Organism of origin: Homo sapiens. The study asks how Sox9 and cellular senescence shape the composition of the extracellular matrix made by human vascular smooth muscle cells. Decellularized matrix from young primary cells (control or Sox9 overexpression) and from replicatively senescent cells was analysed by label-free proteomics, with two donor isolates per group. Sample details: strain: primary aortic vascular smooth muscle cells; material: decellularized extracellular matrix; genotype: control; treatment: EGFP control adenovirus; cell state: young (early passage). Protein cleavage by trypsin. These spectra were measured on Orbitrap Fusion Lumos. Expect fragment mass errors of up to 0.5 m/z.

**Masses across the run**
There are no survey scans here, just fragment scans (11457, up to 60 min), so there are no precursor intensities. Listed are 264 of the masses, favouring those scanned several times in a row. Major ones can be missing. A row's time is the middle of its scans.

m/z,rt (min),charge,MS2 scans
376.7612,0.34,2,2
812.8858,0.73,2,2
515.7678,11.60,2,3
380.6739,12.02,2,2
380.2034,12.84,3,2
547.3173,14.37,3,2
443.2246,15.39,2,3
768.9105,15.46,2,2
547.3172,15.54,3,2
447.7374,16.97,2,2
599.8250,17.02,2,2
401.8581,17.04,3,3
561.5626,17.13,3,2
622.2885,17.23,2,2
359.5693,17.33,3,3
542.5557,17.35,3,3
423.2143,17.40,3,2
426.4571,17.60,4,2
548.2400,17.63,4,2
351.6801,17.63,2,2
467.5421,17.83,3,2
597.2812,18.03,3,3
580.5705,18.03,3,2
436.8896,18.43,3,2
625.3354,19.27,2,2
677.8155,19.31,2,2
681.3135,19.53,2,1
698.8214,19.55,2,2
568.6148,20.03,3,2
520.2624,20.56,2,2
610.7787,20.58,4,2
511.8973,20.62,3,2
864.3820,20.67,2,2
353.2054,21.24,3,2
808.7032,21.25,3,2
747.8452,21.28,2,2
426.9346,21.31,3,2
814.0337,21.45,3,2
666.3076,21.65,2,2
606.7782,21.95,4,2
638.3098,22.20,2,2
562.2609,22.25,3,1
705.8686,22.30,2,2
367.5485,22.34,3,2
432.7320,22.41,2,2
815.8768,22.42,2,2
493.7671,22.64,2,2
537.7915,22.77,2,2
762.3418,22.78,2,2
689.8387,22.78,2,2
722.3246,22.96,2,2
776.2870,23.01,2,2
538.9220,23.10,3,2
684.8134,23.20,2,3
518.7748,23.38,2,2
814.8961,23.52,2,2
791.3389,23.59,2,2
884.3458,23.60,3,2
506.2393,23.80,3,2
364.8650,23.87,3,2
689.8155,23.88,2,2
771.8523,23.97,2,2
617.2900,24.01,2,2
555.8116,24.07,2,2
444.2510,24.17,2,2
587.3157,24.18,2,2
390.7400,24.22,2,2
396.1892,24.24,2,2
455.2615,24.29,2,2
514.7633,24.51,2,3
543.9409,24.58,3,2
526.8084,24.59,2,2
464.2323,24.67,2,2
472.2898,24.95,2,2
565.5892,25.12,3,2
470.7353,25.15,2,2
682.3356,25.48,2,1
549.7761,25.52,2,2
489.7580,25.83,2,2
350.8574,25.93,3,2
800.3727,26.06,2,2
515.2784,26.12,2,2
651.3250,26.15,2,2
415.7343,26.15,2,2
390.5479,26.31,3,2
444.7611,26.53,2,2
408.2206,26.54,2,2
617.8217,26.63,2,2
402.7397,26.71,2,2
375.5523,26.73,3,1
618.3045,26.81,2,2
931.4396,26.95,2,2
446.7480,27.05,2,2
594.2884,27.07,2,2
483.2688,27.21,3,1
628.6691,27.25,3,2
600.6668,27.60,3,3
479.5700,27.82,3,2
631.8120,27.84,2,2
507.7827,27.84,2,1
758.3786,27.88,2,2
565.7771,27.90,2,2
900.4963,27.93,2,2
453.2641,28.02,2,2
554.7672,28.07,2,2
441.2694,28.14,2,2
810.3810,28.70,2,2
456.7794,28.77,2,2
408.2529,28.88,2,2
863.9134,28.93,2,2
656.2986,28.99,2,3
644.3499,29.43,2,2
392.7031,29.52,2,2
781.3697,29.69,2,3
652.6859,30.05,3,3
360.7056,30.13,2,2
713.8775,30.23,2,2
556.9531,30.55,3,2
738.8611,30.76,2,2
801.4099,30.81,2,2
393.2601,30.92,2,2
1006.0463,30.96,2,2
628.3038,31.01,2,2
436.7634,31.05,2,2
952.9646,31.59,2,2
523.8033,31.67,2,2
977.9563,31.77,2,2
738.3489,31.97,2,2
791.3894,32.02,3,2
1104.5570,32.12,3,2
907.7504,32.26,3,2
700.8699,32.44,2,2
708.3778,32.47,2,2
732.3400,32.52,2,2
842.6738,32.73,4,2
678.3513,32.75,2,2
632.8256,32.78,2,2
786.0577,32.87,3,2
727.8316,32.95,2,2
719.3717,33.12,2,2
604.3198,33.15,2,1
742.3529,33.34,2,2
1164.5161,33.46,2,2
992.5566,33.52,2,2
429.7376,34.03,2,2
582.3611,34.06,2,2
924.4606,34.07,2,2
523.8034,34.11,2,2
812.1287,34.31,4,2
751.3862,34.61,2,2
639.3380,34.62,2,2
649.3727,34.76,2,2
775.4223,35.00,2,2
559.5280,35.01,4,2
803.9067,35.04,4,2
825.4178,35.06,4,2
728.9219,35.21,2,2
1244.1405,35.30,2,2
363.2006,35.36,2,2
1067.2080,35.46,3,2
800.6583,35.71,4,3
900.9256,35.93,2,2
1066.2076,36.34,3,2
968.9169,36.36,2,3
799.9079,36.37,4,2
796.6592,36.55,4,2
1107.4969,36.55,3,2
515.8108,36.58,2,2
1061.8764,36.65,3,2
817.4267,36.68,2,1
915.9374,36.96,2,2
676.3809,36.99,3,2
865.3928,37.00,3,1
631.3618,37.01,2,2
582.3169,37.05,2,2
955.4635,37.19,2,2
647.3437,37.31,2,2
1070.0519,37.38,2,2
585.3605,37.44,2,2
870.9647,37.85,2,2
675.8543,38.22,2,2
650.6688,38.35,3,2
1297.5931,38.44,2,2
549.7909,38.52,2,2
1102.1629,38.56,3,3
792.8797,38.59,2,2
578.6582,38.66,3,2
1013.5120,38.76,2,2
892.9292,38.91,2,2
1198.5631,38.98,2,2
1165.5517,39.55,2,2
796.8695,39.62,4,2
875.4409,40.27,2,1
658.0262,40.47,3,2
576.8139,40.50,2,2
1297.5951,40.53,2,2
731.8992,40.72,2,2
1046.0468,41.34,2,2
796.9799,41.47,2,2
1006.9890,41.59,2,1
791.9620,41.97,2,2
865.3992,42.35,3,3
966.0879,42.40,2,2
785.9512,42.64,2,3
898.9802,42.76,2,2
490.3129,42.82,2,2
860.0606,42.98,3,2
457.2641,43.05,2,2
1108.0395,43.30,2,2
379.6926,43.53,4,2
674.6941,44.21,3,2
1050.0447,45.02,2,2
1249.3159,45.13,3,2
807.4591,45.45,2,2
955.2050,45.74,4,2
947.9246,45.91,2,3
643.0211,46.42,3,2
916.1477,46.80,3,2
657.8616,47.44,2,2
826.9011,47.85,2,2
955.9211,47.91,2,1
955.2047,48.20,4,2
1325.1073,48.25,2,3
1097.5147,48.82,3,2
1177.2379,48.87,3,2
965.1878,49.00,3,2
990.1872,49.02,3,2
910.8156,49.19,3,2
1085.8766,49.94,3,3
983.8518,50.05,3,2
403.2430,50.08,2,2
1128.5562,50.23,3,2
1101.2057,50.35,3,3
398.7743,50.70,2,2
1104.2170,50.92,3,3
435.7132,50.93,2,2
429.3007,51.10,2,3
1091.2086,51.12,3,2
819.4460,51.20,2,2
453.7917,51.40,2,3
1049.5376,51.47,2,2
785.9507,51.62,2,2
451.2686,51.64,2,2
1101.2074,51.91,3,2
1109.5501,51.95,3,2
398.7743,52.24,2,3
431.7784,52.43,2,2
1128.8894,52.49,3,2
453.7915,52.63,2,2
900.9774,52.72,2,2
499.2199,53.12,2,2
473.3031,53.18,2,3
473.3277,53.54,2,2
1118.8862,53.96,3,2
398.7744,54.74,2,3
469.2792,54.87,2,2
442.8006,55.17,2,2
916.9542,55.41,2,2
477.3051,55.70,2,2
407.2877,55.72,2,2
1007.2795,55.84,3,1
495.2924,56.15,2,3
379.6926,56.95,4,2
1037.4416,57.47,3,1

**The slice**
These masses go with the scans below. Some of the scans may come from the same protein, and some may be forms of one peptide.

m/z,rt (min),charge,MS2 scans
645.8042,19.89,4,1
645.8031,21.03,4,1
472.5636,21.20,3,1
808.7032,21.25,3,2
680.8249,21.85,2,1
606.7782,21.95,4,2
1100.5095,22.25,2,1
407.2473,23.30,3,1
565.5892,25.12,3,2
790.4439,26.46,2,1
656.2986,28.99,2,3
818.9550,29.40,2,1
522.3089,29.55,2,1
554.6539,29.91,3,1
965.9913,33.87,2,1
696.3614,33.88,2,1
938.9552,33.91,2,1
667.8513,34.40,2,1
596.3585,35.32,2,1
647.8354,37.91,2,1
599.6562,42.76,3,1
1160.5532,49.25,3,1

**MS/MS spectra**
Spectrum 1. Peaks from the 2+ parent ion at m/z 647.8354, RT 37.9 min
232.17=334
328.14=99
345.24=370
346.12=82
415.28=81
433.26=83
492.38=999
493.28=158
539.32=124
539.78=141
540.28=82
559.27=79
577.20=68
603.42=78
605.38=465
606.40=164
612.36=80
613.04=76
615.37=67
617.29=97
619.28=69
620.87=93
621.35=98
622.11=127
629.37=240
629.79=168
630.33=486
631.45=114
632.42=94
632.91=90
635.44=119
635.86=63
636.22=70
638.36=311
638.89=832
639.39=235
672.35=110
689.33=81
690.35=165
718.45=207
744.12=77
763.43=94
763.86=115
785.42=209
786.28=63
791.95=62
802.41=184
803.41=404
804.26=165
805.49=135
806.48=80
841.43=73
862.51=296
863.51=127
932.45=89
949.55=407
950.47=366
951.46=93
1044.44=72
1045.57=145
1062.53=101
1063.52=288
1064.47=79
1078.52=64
Possible sequences:
- DTQ(+0.98)SGSLLFIGR (confident)
From: Serpin H1 (SERPINH1, P50454)
Peaks accounted for: 232.17 y2, 328.14 b3-H2O, 345.24 y3, 346.12 b3, 433.26 b4, 492.38 y4, 493.28 y4 iso1, 539.78 y10++, 559.27 b6-H2O, 577.20 b6, 605.38 y5, 606.40 y5 iso1, 638.89 parent-H2O++, 672.35 b7-H2O, 690.35 b7, 718.45 y6, 785.42 b8-H2O, 803.41 b8, 804.26 b8 iso1, 805.49 y7, 806.48 y7 iso1, 862.51 y8, 863.51 y8 iso1, 932.45 b9-H2O, 949.55 y9, 1045.57 b10-H2O, 1063.52 b10, 1064.47 b10 iso1, 1078.52 y10

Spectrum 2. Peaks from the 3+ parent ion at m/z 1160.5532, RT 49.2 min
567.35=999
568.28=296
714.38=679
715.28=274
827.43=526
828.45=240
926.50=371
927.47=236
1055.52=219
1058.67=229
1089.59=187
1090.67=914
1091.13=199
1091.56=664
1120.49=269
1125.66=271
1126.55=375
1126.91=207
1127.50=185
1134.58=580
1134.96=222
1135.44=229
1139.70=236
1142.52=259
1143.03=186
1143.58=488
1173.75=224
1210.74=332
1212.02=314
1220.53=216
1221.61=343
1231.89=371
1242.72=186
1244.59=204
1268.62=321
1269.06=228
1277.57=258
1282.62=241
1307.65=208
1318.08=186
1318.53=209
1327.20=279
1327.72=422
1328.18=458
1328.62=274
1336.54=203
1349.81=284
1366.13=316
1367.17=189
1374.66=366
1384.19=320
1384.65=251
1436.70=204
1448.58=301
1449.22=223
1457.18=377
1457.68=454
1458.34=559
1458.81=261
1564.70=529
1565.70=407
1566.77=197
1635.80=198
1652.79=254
Possible sequences:
- LELPQYTSSDSDVESPYTLIDSLVLM(+15.99)PYC(+57.02)K (fairly confident)
From: Laminin subunit beta-1 (LAMB1, P07942)
Peaks accounted for: 567.35 y4, 568.28 y4 iso1, 714.38 y5, 715.28 y5 iso1, 827.43 y6, 926.50 y7, 927.47 y7 iso1, 1126.55 y9, 1134.58 b10, 1173.75 y20++, 1221.61 b11, 1268.62 b23-H2O++, 1277.57 b23++, 1327.20 b24++, 1336.54 b12, 1457.68 b26++, 1564.70 b14, 1565.70 b14 iso1

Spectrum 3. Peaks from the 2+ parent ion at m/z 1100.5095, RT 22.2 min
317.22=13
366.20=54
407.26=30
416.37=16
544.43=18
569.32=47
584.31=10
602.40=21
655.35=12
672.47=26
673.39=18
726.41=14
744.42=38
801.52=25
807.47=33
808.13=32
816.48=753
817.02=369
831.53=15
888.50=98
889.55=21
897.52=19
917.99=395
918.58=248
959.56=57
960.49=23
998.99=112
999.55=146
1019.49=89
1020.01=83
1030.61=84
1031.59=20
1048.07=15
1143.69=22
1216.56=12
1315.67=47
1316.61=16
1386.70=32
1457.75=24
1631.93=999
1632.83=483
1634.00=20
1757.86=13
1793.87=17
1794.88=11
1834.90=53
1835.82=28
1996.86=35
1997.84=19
Possible sequences:
- (-17.03)-QSPTRGMGPC(+57.02)NLSSAAGPTAEK (fairly confident)
From: Sarcosine dehydrogenase, mitochondrial (SARDH, Q9UL12)
Peaks accounted for: 602.40 y6, 744.42 y8, 831.53 y9, 918.58 y10

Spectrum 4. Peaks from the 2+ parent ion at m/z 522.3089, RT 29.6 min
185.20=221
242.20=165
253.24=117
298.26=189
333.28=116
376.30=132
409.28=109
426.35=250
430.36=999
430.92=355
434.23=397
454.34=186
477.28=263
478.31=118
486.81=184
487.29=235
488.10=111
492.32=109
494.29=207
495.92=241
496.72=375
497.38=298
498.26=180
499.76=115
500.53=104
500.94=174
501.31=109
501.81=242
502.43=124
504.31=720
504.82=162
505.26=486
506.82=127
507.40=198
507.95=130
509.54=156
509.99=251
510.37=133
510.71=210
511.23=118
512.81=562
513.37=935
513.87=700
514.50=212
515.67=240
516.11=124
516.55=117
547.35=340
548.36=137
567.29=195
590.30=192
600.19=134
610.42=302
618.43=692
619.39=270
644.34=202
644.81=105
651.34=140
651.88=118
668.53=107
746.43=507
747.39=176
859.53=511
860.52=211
Possible sequences:
- LALQALTE(+57.02)K (leaning)
- LALQALTEK(+57.02) (doubtful)
From: Cytoskeleton-associated protein 4 (CKAP4, Q07065), if the peptide is right
Peaks accounted for, taking the likeliest candidate: 185.20 b2, 298.26 b3, 333.28 y2, 409.28 b4-NH3, 426.35 b4, 430.36 y7++, 434.23 y3, 497.38 b5, 513.37 parent-H2O++, 547.35 y4, 548.36 y4 iso1, 610.42 b6, 618.43 y5, 619.39 y5 iso1, 746.43 y6, 747.39 y6 iso1, 859.53 y7, 860.52 y7 iso1

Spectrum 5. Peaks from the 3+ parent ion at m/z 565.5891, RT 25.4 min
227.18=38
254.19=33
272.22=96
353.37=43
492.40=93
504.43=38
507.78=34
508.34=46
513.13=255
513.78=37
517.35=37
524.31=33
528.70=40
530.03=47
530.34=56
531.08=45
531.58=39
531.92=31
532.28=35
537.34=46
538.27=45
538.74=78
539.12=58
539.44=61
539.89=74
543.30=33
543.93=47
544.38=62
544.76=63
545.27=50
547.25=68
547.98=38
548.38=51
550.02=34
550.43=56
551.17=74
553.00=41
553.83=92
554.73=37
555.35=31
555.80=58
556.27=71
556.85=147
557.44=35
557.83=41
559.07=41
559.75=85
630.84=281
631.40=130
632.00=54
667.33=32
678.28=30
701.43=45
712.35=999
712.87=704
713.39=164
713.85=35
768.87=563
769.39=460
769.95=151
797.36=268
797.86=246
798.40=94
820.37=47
Possible sequences:
- TGLYNYYD(+57.02)DEKEK (doubtful)
- TGLYNYYDD(+57.02)EKEK (doubtful)
- TGLYNYYDDE(+57.02)KEK (doubtful)
- TGLYNYYDDEK(+57.02)EK (doubtful)
From: Serpin H1 (SERPINH1, P50454), if the peptide is right
Peaks accounted for, taking the likeliest candidate: 272.22 b3, 492.40 y7++, 513.13 y11+++, 559.75 parent-H2O+++, 630.84 y9++, 712.35 b6 or y10++, 768.87 y11++, 797.36 y12++, 820.37 y6

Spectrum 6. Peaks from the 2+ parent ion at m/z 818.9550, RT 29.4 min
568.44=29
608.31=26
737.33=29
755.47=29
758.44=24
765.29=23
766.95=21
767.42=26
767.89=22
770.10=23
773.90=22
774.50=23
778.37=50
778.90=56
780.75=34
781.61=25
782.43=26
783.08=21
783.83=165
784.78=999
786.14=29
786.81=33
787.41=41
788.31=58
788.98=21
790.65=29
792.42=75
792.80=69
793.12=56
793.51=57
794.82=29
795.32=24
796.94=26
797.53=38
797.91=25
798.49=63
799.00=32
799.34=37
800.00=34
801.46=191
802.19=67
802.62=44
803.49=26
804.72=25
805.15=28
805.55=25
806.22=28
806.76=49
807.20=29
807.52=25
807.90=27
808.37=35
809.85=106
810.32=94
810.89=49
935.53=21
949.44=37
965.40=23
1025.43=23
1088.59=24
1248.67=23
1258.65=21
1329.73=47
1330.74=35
Possible sequences:
- (+57.02)-HLAGLGLTEAIDKNK (doubtful)
- H(+57.02)LAGLGLTEAIDKNK (doubtful)
From: Serpin H1 (SERPINH1, P50454), if the peptide is right
Peaks accounted for, taking the likeliest candidate: 809.85 parent-H2O++, 949.44 b9, 1088.59 y10, 1248.67 b12, 1258.65 y12, 1329.73 y13, 1330.74 y13 iso1

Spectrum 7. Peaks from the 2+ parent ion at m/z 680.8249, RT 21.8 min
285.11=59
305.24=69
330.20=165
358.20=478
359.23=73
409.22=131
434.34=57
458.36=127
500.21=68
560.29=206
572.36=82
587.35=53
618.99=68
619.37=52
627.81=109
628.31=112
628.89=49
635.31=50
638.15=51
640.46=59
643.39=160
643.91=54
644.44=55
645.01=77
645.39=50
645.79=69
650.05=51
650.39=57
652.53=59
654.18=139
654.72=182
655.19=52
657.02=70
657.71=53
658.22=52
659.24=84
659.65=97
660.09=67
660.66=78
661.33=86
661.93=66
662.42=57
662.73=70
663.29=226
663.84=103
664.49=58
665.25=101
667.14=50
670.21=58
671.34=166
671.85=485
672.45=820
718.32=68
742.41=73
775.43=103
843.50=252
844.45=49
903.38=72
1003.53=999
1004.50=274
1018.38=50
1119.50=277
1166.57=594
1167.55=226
Possible sequences:
- H(+57.02)YC(+57.02)TVANPVSR (tentative)
- (+57.02)-HYC(+57.02)TVANPVSR (doubtful)
From: Major vault protein (MVP, Q14764)
Peaks accounted for, taking the likeliest candidate: 330.20 a2, 358.20 b2, 359.23 b2 iso1, 458.36 y4, 500.21 b3-H2O, 572.36 y5, 619.37 b4, 643.39 y6, 671.85 parent-H2O++, 718.32 b5, 742.41 y7, 843.50 y8, 844.45 y8 iso1, 903.38 b7, 1003.53 y9, 1004.50 y9 iso1, 1166.57 y10, 1167.55 y10 iso1

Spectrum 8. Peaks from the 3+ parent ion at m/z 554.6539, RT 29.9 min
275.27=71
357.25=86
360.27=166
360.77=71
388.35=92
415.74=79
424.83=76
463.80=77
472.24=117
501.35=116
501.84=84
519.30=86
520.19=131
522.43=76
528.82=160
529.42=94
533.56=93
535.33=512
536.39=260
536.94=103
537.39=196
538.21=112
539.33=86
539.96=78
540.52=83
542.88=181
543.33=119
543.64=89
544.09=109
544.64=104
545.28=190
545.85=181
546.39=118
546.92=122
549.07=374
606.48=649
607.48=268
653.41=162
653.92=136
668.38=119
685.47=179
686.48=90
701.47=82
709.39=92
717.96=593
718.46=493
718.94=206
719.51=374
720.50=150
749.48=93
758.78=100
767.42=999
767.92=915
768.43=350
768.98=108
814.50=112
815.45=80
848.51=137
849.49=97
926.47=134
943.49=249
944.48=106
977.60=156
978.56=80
Possible sequences:
- KVESLQEEIAFLKK (confident)
From: Vimentin (VIM, P08670)
Peaks accounted for: 275.27 y2, 357.25 b3, 360.27 y6++, 388.35 y3, 415.74 y7-H2O++, 424.83 y7++, 472.24 b8++, 528.82 b9++, 535.33 y4, 549.07 parent-H2O+++, 606.48 y5, 607.48 y5 iso1, 653.41 y11++, 668.38 b6-NH3, 685.47 b6 or b12-H2O++, 701.47 y6-H2O, 717.96 y12++, 719.51 y6, 720.50 y6 iso1, 749.48 b13-H2O++, 767.42 y13++, 814.50 b7, 848.51 y7, 849.49 y7 iso1, 943.49 b8, 944.48 b8 iso1, 977.60 y8, 978.56 y8 iso1

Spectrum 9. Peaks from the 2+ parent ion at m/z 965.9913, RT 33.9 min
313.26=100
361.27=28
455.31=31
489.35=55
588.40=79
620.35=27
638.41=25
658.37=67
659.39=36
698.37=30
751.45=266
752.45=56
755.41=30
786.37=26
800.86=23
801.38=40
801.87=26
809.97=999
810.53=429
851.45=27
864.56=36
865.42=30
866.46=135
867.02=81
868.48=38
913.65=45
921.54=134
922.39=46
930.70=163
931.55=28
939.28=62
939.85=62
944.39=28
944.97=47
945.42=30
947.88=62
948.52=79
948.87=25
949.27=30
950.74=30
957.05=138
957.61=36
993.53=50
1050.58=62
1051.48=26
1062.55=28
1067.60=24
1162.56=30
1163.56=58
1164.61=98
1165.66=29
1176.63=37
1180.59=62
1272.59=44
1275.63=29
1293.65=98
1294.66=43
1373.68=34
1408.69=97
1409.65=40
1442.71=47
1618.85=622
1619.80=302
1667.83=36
Possible sequences:
- QAIPLDENEGIYVQDVK (confident)
From: Major vault protein (MVP, Q14764)
Peaks accounted for: 313.26 b3, 361.27 y3, 489.35 y4, 588.40 y5, 620.35 b6-H2O, 638.41 b6, 751.45 y6, 752.45 y6 iso1, 809.97 y14++, 864.56 y7, 866.46 y15++, 921.54 y8, 922.39 y8 iso1, 957.05 parent-H2O++, 993.53 b9-NH3, 1067.60 b10, 1162.56 b11-H2O, 1163.56 b11-NH3, 1164.61 y10, 1165.66 y10 iso1, 1180.59 b11, 1275.63 y11-H2O, 1293.65 y11, 1294.66 y11 iso1, 1408.69 y12, 1409.65 y12 iso1, 1442.71 b13, 1618.85 y14, 1619.80 y14 iso1, 1667.83 b15-H2O

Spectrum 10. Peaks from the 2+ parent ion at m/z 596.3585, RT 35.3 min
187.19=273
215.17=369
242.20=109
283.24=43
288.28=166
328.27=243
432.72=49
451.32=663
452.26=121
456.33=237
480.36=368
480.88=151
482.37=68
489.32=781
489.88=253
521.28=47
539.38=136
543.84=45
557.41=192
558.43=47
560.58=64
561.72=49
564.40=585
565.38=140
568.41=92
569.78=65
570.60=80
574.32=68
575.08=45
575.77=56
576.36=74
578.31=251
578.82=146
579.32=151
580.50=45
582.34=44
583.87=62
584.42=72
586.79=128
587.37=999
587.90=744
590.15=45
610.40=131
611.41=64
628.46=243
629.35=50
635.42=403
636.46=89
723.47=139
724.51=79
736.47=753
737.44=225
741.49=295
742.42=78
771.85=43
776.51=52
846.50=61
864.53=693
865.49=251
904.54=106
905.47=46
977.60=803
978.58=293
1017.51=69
Possible sequences:
- DLSKLLAYIR (leaning)
- DLSKLALYIR (doubtful)
From: Kelch-like protein 5 (KLHL5, Q96PQ7), if the peptide is right
Peaks accounted for, taking the likeliest candidate: 288.28 y2, 451.32 y3, 452.26 y3 iso1, 482.37 y8++, 539.38 b5-H2O, 557.41 b5, 558.43 b5 iso1, 587.37 parent-H2O++, 635.42 y5, 636.46 y5 iso1, 723.47 b7-H2O, 741.49 b7, 742.42 b7 iso1, 904.54 b8, 905.47 b8 iso1, 1017.51 b9

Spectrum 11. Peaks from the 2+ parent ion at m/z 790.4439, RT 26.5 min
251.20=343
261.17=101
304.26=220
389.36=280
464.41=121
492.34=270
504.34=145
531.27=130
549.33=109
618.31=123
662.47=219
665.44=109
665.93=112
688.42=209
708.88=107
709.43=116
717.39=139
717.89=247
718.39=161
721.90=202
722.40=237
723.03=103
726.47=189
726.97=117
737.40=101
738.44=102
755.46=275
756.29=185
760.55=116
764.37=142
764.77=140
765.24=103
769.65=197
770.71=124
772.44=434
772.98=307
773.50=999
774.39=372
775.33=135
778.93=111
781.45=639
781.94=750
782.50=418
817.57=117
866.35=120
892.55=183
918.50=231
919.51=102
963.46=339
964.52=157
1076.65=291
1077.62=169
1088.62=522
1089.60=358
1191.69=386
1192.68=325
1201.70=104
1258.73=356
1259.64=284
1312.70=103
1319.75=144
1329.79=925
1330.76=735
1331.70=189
Possible sequences:
- HLAGLGLTEAIDKNK (confident)
From: Serpin H1 (SERPINH1, P50454)
Peaks accounted for: 251.20 b2, 261.17 y2, 304.26 b3-H2O, 389.36 y3, 464.41 a5, 492.34 b5, 504.34 y4, 531.27 b6-H2O, 549.33 b6, 662.47 b7, 665.44 y13++, 688.42 y6, 717.39 b14++, 721.90 y14++, 781.45 parent-H2O++, 817.57 y7, 892.55 b9, 918.50 y8, 919.51 y8 iso1, 963.46 b10, 964.52 b10 iso1, 1076.65 b11, 1077.62 b11 iso1, 1088.62 y10, 1089.60 y10 iso1, 1191.69 b12, 1192.68 b12 iso1, 1201.70 y11, 1258.73 y12, 1259.64 y12 iso1, 1319.75 b13, 1329.79 y13, 1330.76 y13 iso1

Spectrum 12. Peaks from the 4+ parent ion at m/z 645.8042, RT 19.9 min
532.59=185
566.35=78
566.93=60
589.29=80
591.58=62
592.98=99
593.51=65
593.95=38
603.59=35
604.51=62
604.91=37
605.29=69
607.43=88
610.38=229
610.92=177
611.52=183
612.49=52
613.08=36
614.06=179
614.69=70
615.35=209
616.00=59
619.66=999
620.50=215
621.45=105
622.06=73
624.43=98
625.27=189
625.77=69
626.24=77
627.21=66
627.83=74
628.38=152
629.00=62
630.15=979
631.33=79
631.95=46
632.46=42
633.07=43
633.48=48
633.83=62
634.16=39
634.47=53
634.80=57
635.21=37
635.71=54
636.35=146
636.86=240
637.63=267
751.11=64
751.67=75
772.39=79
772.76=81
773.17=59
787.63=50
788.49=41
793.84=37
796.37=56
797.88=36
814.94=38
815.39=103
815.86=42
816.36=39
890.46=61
Possible sequences:
- (+57.02)-HQGVMVGM(+15.99)GQKDSYVGDEAQSKR (doubtful)
- H(+57.02)QGVMVGM(+15.99)GQKDSYVGDEAQSKR (doubtful)
From: Actin, cytoplasmic 2 (ACTG1, P63261) (or a close relative), if the peptide is right
Peaks accounted for, taking the likeliest candidate: 589.29 y5, 610.38 b5, 614.06 b11++, 815.39 y7-H2O, 890.46 y8

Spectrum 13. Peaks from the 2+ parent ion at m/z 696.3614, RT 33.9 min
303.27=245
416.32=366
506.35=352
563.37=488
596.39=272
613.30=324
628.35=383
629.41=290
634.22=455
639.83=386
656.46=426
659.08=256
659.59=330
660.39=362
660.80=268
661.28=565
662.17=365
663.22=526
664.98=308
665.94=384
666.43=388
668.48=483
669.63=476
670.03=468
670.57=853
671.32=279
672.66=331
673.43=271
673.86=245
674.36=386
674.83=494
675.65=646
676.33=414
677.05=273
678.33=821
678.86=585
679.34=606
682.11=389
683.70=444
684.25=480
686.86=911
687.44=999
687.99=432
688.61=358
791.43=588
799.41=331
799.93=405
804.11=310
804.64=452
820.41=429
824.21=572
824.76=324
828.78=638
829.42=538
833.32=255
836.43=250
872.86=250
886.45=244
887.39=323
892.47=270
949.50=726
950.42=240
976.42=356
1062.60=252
Possible sequences: unidentified

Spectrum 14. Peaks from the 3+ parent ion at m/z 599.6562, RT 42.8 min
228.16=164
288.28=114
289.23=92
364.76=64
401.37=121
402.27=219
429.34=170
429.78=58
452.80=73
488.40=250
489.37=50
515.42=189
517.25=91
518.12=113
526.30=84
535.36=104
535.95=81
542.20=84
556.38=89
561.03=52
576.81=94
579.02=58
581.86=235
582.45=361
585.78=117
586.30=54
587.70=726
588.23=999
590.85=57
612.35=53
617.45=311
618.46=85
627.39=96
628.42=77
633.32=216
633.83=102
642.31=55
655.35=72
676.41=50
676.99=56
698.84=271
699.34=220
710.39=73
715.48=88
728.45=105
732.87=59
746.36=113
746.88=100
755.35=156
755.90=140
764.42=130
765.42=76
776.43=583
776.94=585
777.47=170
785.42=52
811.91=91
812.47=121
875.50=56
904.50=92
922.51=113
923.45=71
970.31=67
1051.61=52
Possible sequences:
- VQSLQATFGTFESILR (confident)
From: Cytoskeleton-associated protein 4 (CKAP4, Q07065)
Peaks accounted for: 228.16 b2, 288.28 y2, 401.37 y3, 429.34 b8-H2O++, 452.80 y8-H2O++, 488.40 y4, 489.37 y4 iso1, 517.25 b10++, 526.30 y9-H2O++, 535.36 y9++, 556.38 b5, 581.86 b11-H2O++, 585.78 y10++, 590.85 b11++, 612.35 y11-H2O++, 617.45 y5, 618.46 y5 iso1, 627.39 b6, 655.35 b12++, 676.41 y12-H2O++, 698.84 b13++, 710.39 b7-H2O, 728.45 b7, 755.35 b14++, 764.42 y6, 765.42 y6 iso1, 785.42 y14++, 811.91 b15++, 875.50 b8, 922.51 y8, 923.45 y8 iso1, 1051.61 y9-H2O

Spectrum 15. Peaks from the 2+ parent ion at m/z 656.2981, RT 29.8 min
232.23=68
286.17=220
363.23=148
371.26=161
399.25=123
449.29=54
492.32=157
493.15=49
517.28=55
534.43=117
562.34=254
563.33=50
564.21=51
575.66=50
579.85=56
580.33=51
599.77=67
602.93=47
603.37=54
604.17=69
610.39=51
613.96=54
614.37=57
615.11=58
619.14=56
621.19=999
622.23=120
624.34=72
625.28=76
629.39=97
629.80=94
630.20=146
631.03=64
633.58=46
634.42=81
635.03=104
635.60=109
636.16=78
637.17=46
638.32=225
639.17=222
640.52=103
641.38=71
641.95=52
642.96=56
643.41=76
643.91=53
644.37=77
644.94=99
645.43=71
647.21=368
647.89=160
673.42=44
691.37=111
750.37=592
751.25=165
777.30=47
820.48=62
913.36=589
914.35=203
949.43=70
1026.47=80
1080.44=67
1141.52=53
Possible sequences: no peptide assigned

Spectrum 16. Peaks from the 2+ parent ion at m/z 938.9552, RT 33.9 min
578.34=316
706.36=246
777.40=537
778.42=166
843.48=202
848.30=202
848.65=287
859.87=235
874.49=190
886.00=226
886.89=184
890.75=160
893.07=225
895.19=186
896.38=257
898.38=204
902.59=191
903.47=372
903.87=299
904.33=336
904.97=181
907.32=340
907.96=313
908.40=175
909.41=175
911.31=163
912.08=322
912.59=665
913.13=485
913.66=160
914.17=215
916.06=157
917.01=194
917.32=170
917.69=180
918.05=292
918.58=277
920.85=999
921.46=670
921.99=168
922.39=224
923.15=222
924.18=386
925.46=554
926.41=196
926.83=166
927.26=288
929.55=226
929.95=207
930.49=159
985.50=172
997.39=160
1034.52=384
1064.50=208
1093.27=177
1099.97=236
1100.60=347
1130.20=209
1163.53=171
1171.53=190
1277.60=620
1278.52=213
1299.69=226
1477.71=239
Possible sequences:
- SALQSINEWAAQTTD(+57.02)GK (leaning)
From: Serpin H1 (SERPINH1, P50454), if the peptide is right
Peaks accounted for: 578.34 y5, 706.36 y6, 777.40 y7, 778.42 y7 iso1, 843.48 b8, 848.30 y8, 929.95 parent-H2O++, 1034.52 y9, 1100.60 b10, 1163.53 y10, 1171.53 b11, 1277.60 y11, 1278.52 y11 iso1, 1299.69 b12, 1477.71 y13

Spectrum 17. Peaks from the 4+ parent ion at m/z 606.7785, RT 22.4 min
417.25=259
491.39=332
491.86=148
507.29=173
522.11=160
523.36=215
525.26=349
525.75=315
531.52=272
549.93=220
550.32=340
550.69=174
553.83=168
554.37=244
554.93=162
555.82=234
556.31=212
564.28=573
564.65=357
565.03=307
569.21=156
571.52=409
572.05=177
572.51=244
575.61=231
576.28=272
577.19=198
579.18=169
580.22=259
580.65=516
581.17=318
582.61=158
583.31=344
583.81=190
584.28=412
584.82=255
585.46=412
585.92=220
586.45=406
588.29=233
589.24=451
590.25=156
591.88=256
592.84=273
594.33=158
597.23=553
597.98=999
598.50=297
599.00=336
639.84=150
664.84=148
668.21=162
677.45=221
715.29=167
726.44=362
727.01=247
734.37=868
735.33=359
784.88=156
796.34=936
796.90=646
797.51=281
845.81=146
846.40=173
Possible sequences:
- HQGVM(+15.99)VGMGQKD(+57.02)SYVGDEAQSK (doubtful)
- HQGVM(+15.99)VGMGQK(+57.02)DSYVGDEAQSK (doubtful)
- HQGVMVGM(+15.99)GQKD(+57.02)SYVGDEAQSK (doubtful)
From: Actin, cytoplasmic 2 (ACTG1, P63261) (or a close relative), if the peptide is right
Peaks accounted for, taking the likeliest candidate: 569.21 b5, 585.46 b11++, 668.21 b6, 677.45 y6, 734.37 y7, 735.33 y7 iso1, 784.88 y14++, 796.34 b14++, 845.81 b15++

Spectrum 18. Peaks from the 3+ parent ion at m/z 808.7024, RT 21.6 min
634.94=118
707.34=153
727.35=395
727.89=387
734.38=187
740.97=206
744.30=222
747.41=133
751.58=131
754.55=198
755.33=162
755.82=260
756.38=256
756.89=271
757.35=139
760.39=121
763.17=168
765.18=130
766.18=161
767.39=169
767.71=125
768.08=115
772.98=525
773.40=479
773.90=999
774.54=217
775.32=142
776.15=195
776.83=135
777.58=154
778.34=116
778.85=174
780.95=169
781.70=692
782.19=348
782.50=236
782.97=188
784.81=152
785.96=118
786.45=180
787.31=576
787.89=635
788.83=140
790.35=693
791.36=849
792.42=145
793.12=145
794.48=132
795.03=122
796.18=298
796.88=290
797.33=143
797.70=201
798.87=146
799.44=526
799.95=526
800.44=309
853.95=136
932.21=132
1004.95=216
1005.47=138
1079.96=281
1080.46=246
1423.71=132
Possible sequences:
- HQGVM(+15.99)VGMGQKDSYVGD(+57.02)EAQSK (doubtful)
- HQGVMVGM(+15.99)GQKDSYVGD(+57.02)EAQSK (doubtful)
From: Actin, cytoplasmic 2 (ACTG1, P63261) (or a close relative), if the peptide is right
Peaks accounted for, taking the likeliest candidate: 707.34 b7-H2O, 734.38 y6, 756.38 y13++, 768.08 b14++, 784.81 y14++, 791.36 y7, 792.42 y7 iso1, 932.21 b17++, 1079.96 y20++

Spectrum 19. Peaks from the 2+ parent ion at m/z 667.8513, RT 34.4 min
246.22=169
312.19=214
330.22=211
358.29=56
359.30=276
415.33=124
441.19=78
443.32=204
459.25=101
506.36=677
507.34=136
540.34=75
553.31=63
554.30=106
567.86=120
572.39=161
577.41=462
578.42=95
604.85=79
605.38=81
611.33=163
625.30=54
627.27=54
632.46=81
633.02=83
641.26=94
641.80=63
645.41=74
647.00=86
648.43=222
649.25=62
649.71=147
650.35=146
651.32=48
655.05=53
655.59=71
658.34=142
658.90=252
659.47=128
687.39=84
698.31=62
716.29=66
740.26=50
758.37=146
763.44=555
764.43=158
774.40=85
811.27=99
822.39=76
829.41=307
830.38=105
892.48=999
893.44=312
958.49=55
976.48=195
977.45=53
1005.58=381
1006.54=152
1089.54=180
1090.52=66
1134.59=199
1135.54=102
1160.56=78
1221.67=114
Possible sequences:
- ISEIEDAAFLAR (confident)
From: Erlin-2 (ERLIN2, O94905) (or a close relative)
Peaks accounted for: 246.22 y2, 312.19 b3-H2O, 330.22 b3, 359.30 y3, 415.33 a4, 443.32 b4, 506.36 y4, 507.34 y4 iso1, 554.30 b5-H2O, 567.86 y10++, 572.39 b5, 577.41 y5, 578.42 y5 iso1, 611.33 y11++, 648.43 y6, 649.25 y6 iso1, 658.90 parent-H2O++, 687.39 b6, 740.26 b7-H2O, 758.37 b7, 763.44 y7, 764.43 y7 iso1, 829.41 b8, 830.38 b8 iso1, 892.48 y8, 893.44 y8 iso1, 958.49 b9-H2O, 976.48 b9, 977.45 b9 iso1, 1005.58 y9, 1006.54 y9 iso1, 1089.54 b10, 1090.52 b10 iso1, 1134.59 y10, 1135.54 y10 iso1, 1160.56 b11, 1221.67 y11

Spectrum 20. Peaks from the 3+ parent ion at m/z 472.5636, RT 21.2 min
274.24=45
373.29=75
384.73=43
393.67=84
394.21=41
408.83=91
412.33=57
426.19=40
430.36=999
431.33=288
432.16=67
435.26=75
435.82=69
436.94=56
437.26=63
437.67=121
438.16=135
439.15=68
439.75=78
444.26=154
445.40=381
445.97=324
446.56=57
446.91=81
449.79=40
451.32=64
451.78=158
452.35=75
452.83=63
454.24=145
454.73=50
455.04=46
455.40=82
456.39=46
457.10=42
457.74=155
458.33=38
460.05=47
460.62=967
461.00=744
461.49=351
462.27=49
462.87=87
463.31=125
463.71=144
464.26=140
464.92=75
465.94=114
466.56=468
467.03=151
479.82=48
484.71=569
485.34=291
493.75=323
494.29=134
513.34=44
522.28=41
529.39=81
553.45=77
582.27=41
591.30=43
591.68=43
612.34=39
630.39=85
Possible sequences:
- RYM(+15.99)DGM(+15.99)TVGVVR (confident)
From: Fibulin-1 (FBLN1, P23142)
Peaks accounted for: 274.24 y2, 373.29 y3, 393.67 b6++, 430.36 y4, 431.33 y4 iso1, 444.26 b7++, 466.56 parent-H2O+++, 493.75 b8++, 529.39 y5, 582.27 b4, 630.39 y6 or y11++

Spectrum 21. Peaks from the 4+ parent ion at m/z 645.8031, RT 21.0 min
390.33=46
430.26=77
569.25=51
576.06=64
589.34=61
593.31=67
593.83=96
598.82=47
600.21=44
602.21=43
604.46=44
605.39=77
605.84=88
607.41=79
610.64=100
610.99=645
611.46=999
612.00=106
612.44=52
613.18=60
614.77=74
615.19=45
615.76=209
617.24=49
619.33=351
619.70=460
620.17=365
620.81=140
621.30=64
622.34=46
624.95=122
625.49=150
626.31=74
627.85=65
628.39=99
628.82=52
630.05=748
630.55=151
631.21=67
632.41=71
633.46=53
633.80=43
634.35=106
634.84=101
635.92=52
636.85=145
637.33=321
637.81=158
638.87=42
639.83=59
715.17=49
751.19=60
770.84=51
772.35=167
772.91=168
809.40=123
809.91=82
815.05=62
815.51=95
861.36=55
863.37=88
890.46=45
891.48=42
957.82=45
Possible sequences: none found

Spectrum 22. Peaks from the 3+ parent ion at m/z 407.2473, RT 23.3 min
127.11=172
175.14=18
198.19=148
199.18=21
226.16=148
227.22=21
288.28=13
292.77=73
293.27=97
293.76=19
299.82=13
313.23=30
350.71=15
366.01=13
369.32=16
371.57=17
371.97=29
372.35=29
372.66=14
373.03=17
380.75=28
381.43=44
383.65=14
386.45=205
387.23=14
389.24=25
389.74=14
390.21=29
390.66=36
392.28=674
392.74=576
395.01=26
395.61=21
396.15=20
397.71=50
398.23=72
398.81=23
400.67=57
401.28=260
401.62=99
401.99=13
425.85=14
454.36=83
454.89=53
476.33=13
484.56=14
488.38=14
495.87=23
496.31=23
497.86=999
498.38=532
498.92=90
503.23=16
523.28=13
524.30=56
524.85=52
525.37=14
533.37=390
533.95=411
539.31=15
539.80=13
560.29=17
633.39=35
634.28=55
Possible sequences:
- DLLRHSPLLR (fairly confident)
From: Leucine-rich repeat and transmembrane domain-containing protein 2 (LRTM2, Q8N967)
Peaks accounted for: 293.27 y5++, 401.28 y3, 496.31 y8++, 498.38 y4

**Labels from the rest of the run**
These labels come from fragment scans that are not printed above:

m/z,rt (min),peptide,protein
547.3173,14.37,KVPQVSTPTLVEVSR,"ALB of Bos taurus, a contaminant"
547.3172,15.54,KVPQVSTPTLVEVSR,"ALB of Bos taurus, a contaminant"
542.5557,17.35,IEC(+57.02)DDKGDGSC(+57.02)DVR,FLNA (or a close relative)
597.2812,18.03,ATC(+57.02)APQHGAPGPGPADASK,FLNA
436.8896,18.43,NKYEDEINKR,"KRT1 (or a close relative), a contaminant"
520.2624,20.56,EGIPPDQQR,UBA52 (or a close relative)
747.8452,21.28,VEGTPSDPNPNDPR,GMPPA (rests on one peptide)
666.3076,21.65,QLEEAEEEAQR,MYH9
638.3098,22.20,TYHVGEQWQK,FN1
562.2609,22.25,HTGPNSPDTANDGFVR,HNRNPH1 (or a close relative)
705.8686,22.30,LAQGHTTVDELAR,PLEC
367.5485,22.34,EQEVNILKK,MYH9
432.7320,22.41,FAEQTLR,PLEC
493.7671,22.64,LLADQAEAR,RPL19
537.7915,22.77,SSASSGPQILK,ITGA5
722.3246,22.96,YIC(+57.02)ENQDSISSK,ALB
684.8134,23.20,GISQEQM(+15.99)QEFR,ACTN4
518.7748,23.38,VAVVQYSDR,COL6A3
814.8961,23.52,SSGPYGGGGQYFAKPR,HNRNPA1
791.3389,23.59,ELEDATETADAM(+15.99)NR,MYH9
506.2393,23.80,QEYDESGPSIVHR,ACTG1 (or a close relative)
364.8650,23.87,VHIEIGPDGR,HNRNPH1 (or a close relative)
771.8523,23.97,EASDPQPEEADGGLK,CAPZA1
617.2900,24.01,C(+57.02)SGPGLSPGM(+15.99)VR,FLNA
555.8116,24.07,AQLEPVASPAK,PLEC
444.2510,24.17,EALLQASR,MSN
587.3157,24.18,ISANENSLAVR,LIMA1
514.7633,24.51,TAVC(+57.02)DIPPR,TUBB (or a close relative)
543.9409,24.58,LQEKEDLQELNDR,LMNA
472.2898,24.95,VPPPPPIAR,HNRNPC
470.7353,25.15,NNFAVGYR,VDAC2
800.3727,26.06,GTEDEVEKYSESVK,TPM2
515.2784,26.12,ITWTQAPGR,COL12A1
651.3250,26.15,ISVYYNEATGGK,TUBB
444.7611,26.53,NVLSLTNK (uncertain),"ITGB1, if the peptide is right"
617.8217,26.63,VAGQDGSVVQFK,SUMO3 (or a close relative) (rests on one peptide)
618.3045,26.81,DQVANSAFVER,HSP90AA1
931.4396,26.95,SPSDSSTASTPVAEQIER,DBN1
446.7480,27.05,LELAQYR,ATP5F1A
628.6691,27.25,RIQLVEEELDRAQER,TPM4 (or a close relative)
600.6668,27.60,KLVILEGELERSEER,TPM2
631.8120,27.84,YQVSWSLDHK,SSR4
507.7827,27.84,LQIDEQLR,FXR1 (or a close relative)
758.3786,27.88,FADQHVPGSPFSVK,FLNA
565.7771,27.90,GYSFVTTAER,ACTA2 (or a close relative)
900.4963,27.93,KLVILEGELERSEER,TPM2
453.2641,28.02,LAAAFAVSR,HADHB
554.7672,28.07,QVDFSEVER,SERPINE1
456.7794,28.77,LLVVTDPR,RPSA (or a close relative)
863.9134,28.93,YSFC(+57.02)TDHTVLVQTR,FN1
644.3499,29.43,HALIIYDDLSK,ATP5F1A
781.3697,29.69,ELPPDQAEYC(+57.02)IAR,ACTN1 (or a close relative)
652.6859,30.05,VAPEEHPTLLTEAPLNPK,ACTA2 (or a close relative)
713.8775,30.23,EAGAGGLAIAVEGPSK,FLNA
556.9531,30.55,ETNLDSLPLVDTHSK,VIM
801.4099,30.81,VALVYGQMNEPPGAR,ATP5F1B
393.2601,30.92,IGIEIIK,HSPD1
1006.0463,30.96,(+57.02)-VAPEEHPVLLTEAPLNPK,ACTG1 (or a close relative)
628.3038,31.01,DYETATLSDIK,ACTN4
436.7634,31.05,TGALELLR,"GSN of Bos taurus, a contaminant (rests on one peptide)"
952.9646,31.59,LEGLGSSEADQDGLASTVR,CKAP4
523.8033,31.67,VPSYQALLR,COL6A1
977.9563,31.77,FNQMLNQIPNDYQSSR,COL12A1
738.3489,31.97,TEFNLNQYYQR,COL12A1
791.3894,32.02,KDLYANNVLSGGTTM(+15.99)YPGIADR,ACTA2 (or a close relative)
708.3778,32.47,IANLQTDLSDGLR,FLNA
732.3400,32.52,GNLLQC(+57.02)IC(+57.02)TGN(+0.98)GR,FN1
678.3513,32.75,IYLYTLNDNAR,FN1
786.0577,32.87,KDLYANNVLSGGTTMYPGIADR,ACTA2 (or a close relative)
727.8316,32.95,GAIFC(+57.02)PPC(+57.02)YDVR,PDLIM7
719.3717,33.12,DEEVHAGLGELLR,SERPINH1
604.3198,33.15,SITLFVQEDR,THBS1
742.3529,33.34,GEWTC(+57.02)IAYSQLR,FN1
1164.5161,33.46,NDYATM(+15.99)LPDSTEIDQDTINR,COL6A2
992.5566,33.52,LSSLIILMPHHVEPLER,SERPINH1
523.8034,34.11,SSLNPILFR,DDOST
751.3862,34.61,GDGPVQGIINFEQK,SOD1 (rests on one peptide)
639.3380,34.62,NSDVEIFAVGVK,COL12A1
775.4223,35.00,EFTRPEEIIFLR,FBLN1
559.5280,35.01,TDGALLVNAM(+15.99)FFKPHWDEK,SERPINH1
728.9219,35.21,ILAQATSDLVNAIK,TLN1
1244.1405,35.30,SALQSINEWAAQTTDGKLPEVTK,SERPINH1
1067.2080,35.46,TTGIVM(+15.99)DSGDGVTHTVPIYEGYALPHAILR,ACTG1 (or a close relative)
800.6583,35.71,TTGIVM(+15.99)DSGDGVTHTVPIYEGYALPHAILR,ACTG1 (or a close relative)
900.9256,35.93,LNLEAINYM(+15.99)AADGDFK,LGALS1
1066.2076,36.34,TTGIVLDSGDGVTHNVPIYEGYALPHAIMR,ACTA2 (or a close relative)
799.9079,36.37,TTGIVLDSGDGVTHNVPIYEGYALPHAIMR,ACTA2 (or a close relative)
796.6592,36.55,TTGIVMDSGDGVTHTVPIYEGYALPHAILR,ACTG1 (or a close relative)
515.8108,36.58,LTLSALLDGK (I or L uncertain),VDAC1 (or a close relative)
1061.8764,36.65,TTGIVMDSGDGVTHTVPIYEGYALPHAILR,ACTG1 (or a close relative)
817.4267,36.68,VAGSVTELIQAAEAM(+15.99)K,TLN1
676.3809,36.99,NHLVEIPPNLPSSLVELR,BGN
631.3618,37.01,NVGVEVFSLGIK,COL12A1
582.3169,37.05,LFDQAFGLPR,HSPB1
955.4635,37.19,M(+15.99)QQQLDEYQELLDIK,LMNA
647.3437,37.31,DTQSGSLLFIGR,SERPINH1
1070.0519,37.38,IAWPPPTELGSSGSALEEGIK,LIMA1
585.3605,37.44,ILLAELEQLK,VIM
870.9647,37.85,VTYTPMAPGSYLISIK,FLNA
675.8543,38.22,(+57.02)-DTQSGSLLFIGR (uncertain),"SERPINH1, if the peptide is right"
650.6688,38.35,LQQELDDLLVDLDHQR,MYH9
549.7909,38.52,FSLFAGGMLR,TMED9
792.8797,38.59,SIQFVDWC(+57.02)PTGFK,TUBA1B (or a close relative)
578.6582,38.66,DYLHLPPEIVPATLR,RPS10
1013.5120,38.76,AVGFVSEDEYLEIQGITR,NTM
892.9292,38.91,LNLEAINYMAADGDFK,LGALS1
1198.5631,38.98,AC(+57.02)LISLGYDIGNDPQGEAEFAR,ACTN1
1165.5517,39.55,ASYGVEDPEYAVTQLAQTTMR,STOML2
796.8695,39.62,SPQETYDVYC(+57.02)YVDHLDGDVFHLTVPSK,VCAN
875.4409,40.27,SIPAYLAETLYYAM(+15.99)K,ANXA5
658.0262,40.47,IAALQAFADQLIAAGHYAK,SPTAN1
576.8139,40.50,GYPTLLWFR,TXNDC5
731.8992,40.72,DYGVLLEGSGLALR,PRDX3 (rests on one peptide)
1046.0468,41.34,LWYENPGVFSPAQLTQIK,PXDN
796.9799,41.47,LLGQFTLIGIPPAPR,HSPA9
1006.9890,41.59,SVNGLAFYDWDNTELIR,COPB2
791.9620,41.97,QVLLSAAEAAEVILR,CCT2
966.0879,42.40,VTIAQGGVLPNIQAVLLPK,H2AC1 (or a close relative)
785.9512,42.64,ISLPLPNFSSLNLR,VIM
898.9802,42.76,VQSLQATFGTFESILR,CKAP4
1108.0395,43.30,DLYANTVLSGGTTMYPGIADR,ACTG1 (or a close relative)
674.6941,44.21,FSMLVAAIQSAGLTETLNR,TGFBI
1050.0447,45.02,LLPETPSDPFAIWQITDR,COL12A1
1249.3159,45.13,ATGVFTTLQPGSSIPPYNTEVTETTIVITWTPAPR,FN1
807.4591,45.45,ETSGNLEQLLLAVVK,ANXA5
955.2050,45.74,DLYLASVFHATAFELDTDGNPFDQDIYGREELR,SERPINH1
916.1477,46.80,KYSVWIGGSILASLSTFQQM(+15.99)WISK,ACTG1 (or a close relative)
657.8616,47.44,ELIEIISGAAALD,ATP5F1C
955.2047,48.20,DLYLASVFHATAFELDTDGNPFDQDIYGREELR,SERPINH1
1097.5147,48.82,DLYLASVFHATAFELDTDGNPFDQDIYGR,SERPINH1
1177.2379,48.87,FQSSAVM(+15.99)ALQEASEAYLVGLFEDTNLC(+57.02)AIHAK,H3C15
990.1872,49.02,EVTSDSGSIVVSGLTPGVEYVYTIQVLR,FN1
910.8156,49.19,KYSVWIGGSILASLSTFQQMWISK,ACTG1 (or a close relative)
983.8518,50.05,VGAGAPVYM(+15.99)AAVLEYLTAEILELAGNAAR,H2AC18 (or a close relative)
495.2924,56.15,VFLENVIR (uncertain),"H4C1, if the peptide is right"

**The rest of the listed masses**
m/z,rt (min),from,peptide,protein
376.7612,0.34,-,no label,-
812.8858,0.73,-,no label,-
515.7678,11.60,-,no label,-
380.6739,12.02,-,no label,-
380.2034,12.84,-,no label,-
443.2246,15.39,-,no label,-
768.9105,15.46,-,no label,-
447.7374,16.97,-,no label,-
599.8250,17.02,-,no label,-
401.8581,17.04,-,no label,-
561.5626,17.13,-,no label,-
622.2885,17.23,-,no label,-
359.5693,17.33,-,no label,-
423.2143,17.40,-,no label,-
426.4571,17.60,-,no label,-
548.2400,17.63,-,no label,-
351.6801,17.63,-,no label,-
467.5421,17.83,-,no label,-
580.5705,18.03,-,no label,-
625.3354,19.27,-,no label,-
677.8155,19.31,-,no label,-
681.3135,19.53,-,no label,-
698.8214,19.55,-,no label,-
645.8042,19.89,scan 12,(+57.02)-HQGVMVGM(+15.99)GQKDSYVGDEAQSKR (only a guess),"ACTG1 (or a close relative), if the peptide is right"
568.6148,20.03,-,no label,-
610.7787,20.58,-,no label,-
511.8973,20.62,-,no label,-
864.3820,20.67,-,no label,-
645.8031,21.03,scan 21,no label,-
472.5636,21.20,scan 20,RYM(+15.99)DGM(+15.99)TVGVVR,FBLN1
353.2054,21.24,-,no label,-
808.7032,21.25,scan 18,HQGVM(+15.99)VGMGQKDSYVGD(+57.02)EAQSK (only a guess),"ACTG1 (or a close relative), if the peptide is right"
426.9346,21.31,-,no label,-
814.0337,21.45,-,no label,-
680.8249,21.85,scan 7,H(+57.02)YC(+57.02)TVANPVSR (site uncertain),MVP
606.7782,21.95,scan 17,HQGVM(+15.99)VGMGQKD(+57.02)SYVGDEAQSK (only a guess),"ACTG1 (or a close relative), if the peptide is right"
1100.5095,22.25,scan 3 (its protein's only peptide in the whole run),(-17.03)-QSPTRGMGPC(+57.02)NLSSAAGPTAEK,SARDH (rests on one peptide)
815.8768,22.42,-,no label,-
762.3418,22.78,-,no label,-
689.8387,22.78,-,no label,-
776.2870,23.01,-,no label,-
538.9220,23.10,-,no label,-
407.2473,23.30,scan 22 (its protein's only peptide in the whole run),DLLRHSPLLR,LRTM2 (rests on one peptide)
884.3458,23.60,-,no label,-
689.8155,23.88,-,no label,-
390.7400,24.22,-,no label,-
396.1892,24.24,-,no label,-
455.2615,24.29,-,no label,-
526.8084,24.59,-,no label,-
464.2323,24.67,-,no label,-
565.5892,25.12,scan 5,TGLYNYYD(+57.02)DEKEK (only a guess),"SERPINH1, if the peptide is right"
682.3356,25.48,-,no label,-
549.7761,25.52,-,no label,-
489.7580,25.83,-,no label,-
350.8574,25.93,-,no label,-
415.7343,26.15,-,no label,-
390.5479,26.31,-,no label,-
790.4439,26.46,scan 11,HLAGLGLTEAIDKNK,SERPINH1
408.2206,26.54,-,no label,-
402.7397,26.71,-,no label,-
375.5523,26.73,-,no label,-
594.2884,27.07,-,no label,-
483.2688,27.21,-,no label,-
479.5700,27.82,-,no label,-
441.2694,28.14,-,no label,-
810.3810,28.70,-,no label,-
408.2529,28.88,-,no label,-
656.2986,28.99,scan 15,no label,-
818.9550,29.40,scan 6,(+57.02)-HLAGLGLTEAIDKNK (only a guess),"SERPINH1, if the peptide is right"
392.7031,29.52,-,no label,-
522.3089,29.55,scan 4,LALQALTE(+57.02)K (uncertain),"CKAP4, if the peptide is right"
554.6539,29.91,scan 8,KVESLQEEIAFLKK,VIM
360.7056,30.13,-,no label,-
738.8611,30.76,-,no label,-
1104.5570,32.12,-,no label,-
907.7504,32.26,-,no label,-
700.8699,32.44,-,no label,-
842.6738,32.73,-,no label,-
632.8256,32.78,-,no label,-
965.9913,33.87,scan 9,QAIPLDENEGIYVQDVK,MVP
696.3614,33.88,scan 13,no label,-
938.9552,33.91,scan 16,SALQSINEWAAQTTD(+57.02)GK (uncertain),"SERPINH1, if the peptide is right"
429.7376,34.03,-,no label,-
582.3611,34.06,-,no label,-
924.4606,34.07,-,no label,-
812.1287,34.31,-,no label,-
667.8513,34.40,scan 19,ISEIEDAAFLAR,ERLIN2 (or a close relative)
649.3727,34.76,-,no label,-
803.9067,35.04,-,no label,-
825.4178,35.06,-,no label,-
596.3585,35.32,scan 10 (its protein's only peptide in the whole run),DLSKLLAYIR (uncertain),"KLHL5, if the peptide is right (rests on one peptide)"
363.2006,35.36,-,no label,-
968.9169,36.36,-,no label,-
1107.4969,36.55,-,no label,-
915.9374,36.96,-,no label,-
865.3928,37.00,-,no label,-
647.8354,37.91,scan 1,DTQ(+0.98)SGSLLFIGR,SERPINH1
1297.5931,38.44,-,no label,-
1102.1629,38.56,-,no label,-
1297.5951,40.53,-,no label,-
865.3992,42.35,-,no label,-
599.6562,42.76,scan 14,VQSLQATFGTFESILR,CKAP4
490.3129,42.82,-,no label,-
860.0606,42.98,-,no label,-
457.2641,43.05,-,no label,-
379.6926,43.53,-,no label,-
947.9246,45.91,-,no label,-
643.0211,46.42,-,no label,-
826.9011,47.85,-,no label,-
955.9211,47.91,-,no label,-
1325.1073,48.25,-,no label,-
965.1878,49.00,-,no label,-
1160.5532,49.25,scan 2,LELPQYTSSDSDVESPYTLIDSLVLM(+15.99)PYC(+57.02)K,LAMB1
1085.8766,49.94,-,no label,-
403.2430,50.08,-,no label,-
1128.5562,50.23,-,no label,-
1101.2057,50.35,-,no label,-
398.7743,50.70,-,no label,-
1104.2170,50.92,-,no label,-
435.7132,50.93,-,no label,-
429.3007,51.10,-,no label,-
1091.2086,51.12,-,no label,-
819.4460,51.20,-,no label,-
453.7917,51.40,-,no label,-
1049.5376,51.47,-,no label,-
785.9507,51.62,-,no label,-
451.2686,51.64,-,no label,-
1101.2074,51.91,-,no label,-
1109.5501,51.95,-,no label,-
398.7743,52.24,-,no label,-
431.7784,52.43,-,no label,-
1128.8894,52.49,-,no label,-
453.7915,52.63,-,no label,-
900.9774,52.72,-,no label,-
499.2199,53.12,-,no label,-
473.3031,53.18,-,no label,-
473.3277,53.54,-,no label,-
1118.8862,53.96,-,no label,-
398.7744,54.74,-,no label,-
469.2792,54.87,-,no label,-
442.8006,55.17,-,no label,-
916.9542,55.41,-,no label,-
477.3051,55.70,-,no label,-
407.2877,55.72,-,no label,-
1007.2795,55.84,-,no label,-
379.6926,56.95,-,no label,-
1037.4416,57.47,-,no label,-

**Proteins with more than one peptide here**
- Scans 1 and 11: 2 peptides of Serpin H1 (SERPINH1, P50454). These scans cover residues 320-334 and 394-405 of its 418 residues. Scans 5, 6 and 16 may belong here too.
- Scans 7 and 9: 2 peptides of Major vault protein (MVP, Q14764). These scans cover residues 57-67 and 378-394 of its 893 residues.